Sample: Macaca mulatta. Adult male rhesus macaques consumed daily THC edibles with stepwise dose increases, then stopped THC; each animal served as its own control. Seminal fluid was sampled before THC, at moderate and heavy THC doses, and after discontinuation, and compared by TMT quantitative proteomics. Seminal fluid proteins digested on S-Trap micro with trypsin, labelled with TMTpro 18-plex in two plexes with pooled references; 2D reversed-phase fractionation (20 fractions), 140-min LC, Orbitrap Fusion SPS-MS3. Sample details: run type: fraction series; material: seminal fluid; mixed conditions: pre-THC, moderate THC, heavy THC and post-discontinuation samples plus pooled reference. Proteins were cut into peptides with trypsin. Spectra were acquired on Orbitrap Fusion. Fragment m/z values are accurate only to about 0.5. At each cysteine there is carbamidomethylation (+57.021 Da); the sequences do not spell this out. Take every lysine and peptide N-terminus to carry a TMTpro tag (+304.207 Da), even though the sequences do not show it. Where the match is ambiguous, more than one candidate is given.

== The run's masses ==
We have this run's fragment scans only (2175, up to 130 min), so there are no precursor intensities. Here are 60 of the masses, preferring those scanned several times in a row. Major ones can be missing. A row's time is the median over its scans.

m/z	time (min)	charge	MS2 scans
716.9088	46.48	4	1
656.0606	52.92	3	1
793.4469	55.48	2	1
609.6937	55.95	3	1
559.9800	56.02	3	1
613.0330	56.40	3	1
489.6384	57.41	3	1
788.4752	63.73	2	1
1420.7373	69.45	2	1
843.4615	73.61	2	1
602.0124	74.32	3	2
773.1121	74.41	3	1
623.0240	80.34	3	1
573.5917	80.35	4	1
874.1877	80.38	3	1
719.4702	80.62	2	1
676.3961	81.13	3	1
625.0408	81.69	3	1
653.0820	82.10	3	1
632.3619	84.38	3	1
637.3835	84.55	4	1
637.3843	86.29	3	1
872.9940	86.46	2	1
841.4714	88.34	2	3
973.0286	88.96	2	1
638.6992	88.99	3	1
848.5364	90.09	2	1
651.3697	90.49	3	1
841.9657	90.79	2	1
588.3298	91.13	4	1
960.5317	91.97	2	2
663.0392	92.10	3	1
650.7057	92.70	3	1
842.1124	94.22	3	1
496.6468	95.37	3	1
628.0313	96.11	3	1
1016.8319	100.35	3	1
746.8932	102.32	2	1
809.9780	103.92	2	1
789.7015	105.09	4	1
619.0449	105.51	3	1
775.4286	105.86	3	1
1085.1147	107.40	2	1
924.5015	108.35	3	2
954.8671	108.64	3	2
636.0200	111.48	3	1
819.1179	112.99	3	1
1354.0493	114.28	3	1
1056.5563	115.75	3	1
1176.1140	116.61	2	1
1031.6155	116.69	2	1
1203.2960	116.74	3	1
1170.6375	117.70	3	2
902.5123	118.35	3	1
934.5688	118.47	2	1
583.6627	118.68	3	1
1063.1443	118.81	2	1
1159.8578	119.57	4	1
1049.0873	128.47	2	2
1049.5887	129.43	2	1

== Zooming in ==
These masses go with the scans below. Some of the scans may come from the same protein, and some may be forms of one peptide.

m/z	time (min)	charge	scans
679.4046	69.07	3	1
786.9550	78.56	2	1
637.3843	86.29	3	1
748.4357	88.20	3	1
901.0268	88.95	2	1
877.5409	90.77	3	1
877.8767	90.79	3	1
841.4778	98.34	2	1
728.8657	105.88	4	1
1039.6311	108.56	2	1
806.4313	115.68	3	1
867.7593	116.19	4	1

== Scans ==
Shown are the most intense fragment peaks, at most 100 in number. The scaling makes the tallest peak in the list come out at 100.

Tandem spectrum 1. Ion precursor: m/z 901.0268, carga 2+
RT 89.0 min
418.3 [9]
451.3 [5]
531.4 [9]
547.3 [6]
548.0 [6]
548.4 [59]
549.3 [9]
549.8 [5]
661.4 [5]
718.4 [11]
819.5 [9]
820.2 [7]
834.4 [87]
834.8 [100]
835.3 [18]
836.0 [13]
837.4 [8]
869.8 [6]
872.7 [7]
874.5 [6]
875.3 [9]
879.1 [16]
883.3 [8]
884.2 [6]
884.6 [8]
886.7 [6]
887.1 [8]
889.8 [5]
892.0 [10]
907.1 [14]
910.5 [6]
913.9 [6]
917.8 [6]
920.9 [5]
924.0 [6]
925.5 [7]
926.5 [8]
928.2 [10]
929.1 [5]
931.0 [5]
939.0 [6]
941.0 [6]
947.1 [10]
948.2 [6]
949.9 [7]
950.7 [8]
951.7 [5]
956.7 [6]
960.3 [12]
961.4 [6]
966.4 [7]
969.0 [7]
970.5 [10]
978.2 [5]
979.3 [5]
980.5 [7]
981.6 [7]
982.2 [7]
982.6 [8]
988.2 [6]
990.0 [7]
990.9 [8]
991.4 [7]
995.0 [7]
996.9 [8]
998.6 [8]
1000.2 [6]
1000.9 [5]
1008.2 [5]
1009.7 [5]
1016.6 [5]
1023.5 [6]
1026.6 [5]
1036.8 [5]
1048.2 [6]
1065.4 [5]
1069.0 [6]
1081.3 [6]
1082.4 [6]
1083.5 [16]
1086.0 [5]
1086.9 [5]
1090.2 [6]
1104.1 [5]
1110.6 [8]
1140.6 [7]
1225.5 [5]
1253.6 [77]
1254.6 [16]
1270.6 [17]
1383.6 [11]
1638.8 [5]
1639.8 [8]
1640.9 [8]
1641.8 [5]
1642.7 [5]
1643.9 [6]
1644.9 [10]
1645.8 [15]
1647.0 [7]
What each peak is:
b9 1253.6
y2 548.4
y9 1270.6
b7 1083.5
b9 M+1 1254.6
y10 1383.6
y4 718.4
precursor-H2O^2 892.0
b1 418.3
b2 531.4
y2 M+1 549.3
y5 819.5
b6 982.6
y8 1110.6
b8 1140.6
y3 661.4
y1 451.3
Candidate peptides:
1. LICSGFTGLPK: 0.99

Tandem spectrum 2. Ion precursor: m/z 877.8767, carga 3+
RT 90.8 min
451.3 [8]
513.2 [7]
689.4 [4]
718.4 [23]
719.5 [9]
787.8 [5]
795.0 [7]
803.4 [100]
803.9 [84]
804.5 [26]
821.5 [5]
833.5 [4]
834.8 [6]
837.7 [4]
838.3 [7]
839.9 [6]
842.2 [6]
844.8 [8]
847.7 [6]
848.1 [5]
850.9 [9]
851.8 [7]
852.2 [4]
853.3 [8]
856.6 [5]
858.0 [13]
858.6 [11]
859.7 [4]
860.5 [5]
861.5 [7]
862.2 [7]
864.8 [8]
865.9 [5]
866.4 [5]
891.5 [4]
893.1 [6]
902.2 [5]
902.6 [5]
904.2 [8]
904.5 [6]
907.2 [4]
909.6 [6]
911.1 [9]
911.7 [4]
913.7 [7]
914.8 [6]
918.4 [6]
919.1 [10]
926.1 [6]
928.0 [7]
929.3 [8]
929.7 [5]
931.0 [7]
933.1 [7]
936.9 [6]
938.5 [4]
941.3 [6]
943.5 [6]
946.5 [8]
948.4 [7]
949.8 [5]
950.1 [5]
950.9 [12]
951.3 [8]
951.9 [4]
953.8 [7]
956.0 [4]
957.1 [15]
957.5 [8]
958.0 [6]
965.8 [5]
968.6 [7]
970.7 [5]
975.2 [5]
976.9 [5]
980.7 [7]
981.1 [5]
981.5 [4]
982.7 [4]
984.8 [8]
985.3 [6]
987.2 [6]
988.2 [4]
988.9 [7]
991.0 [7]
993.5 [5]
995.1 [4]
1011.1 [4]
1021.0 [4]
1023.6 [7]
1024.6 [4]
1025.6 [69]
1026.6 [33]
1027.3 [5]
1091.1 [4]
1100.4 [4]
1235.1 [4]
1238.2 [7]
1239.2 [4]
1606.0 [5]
What each peak is: none
Candidate peptides: unknown

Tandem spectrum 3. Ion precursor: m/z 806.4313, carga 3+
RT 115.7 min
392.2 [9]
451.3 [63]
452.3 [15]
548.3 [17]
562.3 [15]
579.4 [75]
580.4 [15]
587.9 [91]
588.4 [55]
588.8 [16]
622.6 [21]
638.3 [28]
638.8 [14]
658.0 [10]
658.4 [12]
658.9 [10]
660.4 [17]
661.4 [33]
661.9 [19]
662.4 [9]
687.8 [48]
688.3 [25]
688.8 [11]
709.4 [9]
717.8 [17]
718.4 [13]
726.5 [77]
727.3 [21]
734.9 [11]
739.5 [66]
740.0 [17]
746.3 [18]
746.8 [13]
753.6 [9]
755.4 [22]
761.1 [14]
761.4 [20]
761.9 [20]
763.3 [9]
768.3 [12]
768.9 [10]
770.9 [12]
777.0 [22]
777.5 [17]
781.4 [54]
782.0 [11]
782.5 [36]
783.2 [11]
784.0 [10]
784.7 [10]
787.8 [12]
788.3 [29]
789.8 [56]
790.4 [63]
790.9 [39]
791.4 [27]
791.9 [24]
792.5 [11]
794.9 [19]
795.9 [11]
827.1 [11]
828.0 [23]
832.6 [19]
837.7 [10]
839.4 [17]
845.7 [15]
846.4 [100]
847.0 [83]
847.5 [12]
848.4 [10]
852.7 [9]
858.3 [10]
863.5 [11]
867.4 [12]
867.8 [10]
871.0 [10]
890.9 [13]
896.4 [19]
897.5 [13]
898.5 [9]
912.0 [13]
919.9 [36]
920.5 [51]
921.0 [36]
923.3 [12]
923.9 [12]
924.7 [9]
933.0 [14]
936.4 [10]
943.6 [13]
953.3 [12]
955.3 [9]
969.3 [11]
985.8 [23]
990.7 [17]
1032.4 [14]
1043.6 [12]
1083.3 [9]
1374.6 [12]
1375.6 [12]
What each peak is:
b11^2 846.4
y3 726.5
y2 579.4
y1 451.3
b10^2 789.8
b12^2 920.5
b8^2 687.8
b7^2 638.3
y3 M+1 727.3
b9^2 761.4
y4 839.4
y2 M+1 580.4
y1 M+1 452.3
y2-NH3 562.3
b5 1032.4
b8 M+1 1375.6
y6 1043.6
b8 1374.6
Candidate peptides:
1. YCYLQNEVFGLFQK: 0.90

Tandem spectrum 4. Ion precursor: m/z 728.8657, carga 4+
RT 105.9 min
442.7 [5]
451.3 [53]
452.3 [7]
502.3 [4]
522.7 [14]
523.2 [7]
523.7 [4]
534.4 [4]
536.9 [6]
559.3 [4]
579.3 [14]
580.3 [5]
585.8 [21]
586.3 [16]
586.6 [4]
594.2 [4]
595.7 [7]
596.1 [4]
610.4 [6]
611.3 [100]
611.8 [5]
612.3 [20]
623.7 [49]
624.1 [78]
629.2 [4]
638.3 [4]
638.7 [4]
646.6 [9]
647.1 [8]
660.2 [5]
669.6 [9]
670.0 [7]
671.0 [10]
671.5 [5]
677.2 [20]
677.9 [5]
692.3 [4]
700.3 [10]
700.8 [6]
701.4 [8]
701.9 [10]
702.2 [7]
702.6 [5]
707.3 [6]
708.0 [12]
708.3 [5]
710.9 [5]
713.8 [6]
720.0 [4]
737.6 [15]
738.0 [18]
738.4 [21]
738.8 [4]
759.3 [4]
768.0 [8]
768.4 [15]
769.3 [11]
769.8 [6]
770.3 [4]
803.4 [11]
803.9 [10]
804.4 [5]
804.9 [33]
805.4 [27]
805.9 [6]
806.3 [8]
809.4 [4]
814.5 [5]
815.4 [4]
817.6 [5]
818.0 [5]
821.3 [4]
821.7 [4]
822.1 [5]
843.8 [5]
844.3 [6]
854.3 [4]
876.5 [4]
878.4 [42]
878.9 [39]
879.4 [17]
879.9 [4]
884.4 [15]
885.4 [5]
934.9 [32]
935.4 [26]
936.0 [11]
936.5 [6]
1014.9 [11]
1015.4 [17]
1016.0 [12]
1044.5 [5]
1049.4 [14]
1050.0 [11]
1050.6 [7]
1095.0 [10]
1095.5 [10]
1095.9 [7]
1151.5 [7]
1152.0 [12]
What each peak is:
y2 611.3
y1 451.3
b14^2 878.4
b13^2 804.9
b15^2 934.9
b16^2 1015.4
y4 884.4
y6^2 579.3
y5^2 522.7
b18^2 1152.0
b17^2 1095.5
y1 M+1 452.3
y5 1044.5
y4 M+1 885.4
Candidate peptides:
1. IDYGTGHEAAFAAFLCCLCK: 0.99

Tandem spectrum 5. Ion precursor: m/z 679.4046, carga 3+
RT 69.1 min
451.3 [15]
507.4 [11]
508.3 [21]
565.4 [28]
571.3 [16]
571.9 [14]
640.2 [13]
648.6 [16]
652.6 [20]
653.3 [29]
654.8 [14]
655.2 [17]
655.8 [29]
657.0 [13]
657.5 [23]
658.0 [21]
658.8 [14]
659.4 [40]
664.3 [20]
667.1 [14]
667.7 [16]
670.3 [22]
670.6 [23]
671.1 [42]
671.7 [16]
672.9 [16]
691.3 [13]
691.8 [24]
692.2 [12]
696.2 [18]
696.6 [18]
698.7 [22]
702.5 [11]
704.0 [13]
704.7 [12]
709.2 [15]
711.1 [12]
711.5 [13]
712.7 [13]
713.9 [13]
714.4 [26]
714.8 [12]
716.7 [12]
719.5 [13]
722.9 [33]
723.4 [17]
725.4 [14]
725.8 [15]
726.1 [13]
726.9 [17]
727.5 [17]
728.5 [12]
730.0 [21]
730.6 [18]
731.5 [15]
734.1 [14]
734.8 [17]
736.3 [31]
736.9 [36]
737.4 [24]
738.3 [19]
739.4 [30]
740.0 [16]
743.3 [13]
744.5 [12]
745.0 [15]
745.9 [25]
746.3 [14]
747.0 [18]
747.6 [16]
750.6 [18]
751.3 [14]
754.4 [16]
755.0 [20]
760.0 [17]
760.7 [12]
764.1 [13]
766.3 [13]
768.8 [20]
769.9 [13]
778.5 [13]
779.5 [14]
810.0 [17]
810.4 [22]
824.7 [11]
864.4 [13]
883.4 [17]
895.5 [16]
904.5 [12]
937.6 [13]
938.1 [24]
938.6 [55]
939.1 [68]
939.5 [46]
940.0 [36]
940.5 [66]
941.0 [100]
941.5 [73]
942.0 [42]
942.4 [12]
What each peak is:
b7^2 736.3
y5 565.4
y8 895.5
y6 725.4
Candidate peptides:
1. LKYQGLCPPVPR: 0.90

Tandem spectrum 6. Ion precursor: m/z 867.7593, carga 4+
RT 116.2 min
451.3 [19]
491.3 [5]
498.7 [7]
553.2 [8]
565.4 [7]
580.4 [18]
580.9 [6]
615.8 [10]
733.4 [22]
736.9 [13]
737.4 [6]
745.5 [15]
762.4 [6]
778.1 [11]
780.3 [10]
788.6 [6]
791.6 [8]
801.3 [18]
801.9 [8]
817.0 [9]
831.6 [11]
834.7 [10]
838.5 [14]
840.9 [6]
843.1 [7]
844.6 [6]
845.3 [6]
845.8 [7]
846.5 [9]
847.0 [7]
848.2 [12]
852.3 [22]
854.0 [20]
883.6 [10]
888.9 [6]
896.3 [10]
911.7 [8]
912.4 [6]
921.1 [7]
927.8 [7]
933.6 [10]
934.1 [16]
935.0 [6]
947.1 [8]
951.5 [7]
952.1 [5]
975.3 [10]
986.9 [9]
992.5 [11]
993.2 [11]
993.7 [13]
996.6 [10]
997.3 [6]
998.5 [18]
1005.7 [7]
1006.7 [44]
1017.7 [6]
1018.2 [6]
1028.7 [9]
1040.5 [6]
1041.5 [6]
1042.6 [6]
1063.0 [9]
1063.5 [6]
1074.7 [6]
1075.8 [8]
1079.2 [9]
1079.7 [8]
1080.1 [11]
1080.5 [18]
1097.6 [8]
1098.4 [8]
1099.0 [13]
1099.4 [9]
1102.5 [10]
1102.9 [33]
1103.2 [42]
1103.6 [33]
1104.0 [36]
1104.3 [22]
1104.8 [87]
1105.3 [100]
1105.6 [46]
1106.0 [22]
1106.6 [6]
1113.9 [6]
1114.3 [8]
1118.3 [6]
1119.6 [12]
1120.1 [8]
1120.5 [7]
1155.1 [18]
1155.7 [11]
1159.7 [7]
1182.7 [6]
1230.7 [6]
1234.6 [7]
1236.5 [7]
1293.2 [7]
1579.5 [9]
What each peak is:
b18^3 1006.7
b4 733.4
y1 451.3
b12^2 998.5
b15^2 1155.1
y4^2 580.4
b11^2 934.1
y11^3 745.5
y7^2 736.9
b14^2 1119.6
b6 992.5
y5^2 615.8
y2 883.6
y3 996.6
b13^2 1063.0
b8 1234.6
b17^2 1293.2
y4 1159.7
y9^2 1017.7
y5 1230.7
b2 491.3
Candidate peptides:
1. ADLEMQIESLKEELAYLKK: 0.99

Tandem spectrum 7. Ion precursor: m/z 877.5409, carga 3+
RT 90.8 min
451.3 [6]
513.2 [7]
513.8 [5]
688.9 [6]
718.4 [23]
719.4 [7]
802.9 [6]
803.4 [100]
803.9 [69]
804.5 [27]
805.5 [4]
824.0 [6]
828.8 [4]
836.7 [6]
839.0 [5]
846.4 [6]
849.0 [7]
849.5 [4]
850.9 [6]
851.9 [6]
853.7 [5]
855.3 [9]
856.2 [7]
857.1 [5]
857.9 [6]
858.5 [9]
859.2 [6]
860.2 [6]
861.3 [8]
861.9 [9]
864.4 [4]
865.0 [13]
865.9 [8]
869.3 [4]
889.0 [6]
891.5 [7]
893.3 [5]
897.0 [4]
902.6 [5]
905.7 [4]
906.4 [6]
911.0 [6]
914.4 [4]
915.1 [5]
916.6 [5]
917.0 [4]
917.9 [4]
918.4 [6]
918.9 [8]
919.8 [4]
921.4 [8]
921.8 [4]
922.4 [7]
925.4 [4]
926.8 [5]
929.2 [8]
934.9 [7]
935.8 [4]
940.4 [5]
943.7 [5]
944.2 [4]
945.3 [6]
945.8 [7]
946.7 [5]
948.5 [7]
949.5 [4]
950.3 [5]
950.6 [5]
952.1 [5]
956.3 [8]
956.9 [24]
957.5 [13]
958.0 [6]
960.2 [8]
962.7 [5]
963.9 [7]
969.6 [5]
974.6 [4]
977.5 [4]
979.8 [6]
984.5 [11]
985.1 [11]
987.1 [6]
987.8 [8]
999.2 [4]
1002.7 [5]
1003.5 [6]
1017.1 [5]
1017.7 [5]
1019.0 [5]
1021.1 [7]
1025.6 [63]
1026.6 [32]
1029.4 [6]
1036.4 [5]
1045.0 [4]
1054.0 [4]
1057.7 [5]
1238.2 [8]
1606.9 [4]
What each peak is:
b9^2 803.4
y7 1025.6
y7 M+1 1026.6
b12^2 956.9
y4 718.4
y4 M+1 719.4
y1 451.3
Candidate peptides:
1. IANILKDNDPPIPVAK: 0.90

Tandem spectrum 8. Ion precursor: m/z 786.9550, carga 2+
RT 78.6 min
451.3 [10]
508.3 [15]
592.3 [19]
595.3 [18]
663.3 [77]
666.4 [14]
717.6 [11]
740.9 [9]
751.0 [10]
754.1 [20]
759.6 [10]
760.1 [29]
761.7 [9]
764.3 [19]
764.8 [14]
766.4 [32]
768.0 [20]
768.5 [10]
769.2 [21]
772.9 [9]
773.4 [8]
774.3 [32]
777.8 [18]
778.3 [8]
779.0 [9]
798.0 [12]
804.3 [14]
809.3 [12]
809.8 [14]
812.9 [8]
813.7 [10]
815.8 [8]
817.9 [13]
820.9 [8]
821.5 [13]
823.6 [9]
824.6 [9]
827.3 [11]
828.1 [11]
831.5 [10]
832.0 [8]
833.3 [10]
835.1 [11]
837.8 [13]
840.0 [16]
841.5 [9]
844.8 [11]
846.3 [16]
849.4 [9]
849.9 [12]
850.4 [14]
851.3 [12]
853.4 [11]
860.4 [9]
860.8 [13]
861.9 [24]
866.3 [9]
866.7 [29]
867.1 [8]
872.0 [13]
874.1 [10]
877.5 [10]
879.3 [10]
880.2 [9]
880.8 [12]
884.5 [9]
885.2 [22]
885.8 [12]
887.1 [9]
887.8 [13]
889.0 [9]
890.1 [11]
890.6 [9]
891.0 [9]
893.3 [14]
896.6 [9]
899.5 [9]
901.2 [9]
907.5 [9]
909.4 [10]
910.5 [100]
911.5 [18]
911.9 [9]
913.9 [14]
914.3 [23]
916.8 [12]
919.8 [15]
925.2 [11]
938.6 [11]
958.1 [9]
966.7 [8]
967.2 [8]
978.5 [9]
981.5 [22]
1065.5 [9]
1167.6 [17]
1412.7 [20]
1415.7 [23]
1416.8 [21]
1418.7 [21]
What each peak is:
y6 910.5
b3 663.3
y7 981.5
b2 592.3
y3 595.3
y6 M+1 911.5
y8 1167.6
y2 508.3
y4 666.4
y1 451.3
b5 907.5
b6 978.5
b7 1065.5
Candidate peptides:
1. TWAPFASGK: 0.99

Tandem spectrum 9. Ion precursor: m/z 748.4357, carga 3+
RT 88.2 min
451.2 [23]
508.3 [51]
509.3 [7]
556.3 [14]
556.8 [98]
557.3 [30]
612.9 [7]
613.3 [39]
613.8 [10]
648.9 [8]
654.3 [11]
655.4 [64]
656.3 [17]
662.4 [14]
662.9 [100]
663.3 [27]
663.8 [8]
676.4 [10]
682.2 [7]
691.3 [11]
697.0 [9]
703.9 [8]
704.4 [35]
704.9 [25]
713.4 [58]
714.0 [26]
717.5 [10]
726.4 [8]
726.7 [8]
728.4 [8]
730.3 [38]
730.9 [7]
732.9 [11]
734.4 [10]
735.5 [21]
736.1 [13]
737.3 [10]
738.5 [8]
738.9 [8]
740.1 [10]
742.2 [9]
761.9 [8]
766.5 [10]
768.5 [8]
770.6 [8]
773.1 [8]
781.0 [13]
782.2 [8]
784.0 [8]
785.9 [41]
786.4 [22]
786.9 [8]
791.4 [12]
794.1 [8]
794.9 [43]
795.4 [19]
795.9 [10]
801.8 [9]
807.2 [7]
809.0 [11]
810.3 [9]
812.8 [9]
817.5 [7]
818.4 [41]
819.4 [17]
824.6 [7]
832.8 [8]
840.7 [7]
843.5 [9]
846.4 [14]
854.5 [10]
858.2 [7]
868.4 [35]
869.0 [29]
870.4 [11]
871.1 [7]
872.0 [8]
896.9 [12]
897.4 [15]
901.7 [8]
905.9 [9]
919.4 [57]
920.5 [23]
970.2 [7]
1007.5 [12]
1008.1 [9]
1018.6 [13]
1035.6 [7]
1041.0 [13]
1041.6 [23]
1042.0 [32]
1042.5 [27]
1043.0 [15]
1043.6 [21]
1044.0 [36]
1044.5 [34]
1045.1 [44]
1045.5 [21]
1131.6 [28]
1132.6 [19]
What each peak is:
b6^2 662.9
b4^2 556.8
y3 655.4
b7^2 713.4
y5 919.4
y2 508.3
b8^2 794.9
y4 818.4
b8-H2O^2 785.9
b5^2 613.3
b7-H2O^2 704.4
b9^2 868.4
y7 1131.6
y5 M+1 920.5
y1 451.2
y7 M+1 1132.6
y4 M+1 819.4
y3 M+1 656.3
y6 1018.6
y2 M+1 509.3
Candidate peptides:
1. EKMDLVTYFGK: 0.99

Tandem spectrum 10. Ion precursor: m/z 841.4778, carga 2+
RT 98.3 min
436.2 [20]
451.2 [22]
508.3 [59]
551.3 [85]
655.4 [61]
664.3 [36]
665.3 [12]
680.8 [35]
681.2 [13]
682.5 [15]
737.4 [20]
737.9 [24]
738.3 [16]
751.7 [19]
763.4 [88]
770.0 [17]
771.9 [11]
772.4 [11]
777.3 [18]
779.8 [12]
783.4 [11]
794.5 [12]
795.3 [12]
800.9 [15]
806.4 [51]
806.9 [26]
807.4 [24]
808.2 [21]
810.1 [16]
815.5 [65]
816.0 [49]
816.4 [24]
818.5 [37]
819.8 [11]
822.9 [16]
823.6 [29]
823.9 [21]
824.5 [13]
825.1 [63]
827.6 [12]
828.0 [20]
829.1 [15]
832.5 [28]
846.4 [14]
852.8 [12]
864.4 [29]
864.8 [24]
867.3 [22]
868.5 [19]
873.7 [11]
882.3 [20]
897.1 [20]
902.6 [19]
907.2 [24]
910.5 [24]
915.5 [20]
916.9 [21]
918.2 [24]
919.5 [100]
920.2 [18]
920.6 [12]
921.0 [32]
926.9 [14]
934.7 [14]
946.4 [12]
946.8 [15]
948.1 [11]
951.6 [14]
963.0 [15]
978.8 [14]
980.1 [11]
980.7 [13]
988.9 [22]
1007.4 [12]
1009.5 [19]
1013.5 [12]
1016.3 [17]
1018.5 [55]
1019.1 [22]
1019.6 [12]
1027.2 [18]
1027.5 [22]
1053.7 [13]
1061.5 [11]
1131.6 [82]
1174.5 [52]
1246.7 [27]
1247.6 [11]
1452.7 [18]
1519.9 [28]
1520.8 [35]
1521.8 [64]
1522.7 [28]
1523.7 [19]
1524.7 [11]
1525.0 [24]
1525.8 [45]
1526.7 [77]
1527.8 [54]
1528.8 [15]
Relative to scan 9, this peptide measures about 561.34 Da lighter. The peaks in common include that scan's y1, y2, y3, y4, y5, y6 and y7.
What each peak is:
y5 919.5
b4 763.4
b2 551.3
y7 1131.6
y3 655.4
y2 508.3
y6 1018.5
b7 1174.5
y4 818.5
b3 664.3
b5 864.4
precursor-H2O^2 832.5
y8 1246.7
b6 1027.5
y1 451.2
b1 436.2
b6-H2O 1009.5
b5-H2O 846.4
b3 M+1 665.3
y8 M+1 1247.6
Candidate peptides:
1. MDLVTYFGK: 0.99

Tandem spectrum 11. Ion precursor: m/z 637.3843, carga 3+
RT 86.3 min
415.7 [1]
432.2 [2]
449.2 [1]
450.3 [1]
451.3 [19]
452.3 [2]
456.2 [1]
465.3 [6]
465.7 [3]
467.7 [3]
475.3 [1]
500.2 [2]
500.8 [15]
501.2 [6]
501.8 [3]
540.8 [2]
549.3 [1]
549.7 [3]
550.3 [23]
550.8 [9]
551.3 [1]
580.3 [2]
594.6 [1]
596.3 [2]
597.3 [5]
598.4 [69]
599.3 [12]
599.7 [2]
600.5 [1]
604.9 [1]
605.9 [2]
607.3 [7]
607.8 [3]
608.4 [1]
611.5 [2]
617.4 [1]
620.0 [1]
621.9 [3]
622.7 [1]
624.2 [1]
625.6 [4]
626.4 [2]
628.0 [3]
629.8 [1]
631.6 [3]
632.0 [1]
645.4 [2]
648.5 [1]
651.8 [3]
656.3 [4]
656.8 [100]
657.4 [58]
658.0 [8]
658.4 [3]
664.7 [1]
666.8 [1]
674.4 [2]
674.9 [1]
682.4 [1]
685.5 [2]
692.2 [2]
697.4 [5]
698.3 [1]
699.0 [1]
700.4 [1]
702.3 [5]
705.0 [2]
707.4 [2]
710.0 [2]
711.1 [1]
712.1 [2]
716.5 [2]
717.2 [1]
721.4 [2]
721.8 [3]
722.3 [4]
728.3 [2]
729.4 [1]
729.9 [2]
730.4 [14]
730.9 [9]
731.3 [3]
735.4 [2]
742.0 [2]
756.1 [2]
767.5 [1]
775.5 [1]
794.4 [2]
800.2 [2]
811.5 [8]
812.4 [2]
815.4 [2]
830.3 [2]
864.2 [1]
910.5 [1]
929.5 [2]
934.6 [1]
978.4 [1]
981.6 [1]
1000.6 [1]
What each peak is:
b11^2 656.8
y2 598.4
b9^2 550.3
y1 451.3
b8^2 500.8
b12^2 730.4
y4 811.5
b7^2 465.3
y3 697.4
y1 M+1 452.3
y3 M+1 698.3
Candidate peptides:
1. GSPAVNVAVNVFK: 0.99

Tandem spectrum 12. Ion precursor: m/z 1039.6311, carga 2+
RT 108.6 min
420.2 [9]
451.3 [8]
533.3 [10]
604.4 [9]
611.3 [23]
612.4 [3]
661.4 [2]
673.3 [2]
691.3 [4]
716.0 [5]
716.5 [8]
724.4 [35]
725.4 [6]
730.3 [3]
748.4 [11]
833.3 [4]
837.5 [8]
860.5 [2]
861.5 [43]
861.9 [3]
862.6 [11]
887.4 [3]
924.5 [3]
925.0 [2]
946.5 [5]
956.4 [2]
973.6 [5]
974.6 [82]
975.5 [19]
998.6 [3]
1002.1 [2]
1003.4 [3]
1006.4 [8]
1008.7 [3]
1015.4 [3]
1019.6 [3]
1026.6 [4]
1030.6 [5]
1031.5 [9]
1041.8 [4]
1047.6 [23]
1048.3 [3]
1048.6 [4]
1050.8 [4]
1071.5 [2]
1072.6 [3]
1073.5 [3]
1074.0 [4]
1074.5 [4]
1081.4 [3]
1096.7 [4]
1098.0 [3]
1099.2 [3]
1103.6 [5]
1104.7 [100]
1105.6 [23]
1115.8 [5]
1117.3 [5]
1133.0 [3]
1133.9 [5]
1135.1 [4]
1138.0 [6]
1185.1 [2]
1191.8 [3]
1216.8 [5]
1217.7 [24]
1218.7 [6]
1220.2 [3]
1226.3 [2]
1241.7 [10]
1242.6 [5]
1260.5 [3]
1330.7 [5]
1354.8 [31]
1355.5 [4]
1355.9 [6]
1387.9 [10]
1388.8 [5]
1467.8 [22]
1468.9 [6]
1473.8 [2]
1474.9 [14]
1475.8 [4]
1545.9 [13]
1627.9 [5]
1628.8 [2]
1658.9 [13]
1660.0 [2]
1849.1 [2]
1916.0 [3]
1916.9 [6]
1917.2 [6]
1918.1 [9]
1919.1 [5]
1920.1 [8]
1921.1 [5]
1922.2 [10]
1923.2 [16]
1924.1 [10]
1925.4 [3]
What each peak is:
y7 1104.7
b7 974.6
b6 861.5
y3 724.4
b11 1354.8
y8 1217.7
y2 611.3
y7 M+1 1105.6
y6 1047.6
b12 1467.8
b7 M+1 975.5
y11 1474.9
y12 1545.9
y13 1658.9
b5 748.4
b10 1241.7
b2 533.3
y10 1387.9
b1 420.2
b3 604.4
y1 451.3
y4 837.5
y3 M+1 725.4
b12 M+1 1468.9
y8 M+1 1218.7
b10 M+1 1242.6
b13 1627.9
y9 1330.7
a7 946.5
y10 M+1 1388.8
b4 691.3
y11 M+1 1475.8
b5-H2O 730.3
y2 M+1 612.4
b4-H2O 673.3
y13 M+1 1660.0
b13 M+1 1628.8
Candidate peptides:
1. DIASGLIGPLIICK: 0.99

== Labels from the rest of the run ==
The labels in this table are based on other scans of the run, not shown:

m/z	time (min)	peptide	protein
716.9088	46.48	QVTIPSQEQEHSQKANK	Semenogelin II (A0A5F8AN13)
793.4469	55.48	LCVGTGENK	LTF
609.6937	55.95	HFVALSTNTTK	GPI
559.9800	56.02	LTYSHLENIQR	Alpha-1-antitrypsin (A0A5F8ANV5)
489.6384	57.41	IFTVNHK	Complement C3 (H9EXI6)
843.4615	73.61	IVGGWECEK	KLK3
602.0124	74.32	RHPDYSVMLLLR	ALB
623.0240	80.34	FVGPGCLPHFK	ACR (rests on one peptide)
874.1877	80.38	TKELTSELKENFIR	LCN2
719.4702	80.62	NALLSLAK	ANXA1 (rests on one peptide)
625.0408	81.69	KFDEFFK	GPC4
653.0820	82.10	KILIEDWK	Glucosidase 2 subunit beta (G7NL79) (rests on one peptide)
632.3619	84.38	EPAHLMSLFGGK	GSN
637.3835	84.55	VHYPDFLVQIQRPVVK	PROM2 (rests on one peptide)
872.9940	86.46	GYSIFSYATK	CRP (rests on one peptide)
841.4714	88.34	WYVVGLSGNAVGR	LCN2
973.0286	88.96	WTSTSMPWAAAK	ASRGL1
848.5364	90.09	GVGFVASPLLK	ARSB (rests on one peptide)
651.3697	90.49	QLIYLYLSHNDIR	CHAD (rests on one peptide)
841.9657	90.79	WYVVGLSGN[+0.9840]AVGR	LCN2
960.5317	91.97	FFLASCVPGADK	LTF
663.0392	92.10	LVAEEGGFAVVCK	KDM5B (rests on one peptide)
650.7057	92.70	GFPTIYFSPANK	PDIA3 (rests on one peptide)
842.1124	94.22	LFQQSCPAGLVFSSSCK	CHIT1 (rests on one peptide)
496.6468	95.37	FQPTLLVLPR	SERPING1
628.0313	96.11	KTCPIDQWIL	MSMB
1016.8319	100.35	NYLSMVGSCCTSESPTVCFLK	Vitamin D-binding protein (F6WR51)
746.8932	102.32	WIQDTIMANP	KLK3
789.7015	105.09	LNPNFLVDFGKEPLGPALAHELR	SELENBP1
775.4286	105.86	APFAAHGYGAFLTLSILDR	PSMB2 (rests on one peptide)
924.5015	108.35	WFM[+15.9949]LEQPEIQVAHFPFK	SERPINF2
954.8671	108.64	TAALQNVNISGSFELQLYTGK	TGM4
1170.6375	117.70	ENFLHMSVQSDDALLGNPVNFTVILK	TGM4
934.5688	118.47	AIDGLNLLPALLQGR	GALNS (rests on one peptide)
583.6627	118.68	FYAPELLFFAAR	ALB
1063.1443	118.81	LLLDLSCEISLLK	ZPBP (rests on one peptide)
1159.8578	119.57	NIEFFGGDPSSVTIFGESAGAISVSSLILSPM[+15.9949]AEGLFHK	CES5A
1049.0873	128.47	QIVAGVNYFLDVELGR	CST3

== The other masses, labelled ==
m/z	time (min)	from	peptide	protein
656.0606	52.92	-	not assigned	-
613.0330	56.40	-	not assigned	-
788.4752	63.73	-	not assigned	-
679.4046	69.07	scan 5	LKYQGLCPPVPR	ACE
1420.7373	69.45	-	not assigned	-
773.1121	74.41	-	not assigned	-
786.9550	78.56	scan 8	TWAPFASGK	TTR
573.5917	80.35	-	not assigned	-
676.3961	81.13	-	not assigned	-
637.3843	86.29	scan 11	GSPAVNVAVNVFK	TTR
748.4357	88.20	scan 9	EKMDLVTYFGK	CNP
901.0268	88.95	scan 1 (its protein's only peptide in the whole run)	LICSGFTGLPK	Uncharacterized protein (A0A1D5R6E7) (rests on one peptide)
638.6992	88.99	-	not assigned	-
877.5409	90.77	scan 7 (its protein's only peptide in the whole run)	IANILKDNDPPIPVAK	PDIA4 (rests on one peptide)
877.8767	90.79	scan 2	not assigned	-
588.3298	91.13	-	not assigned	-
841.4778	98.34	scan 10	MDLVTYFGK	CNP
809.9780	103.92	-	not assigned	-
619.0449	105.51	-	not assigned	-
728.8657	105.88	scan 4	IDYGTGHEAAFAAFLCCLCK	Serine/threonine-protein phosphatase 2A activator (G7NFK4)
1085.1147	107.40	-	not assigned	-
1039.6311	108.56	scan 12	DIASGLIGPLIICK	Ceruloplasmin (F7GFB4)
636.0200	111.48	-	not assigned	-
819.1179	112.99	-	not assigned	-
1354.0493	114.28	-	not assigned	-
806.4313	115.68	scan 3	YCYLQNEVFGLFQK	DSP
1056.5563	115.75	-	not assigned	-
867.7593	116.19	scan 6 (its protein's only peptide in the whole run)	ADLEMQIESLKEELAYLKK	KRT15 (or a close relative) (rests on one peptide)
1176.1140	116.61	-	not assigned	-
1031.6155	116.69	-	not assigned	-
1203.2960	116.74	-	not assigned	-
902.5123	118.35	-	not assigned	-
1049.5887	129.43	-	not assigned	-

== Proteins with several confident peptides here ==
- Scans 8 and 11: 2 peptides of Transthyretin (TTR, A0A5F8AU90). These scans cover residues 44-56 and 62-70 of its 149 residues.
- Scans 9 and 10: 2 peptides of 2',3'-cyclic-nucleotide 3'-phosphodiesterase (CNP, A0A5K1UN37). These scans cover residues 312-322 of its 499 residues.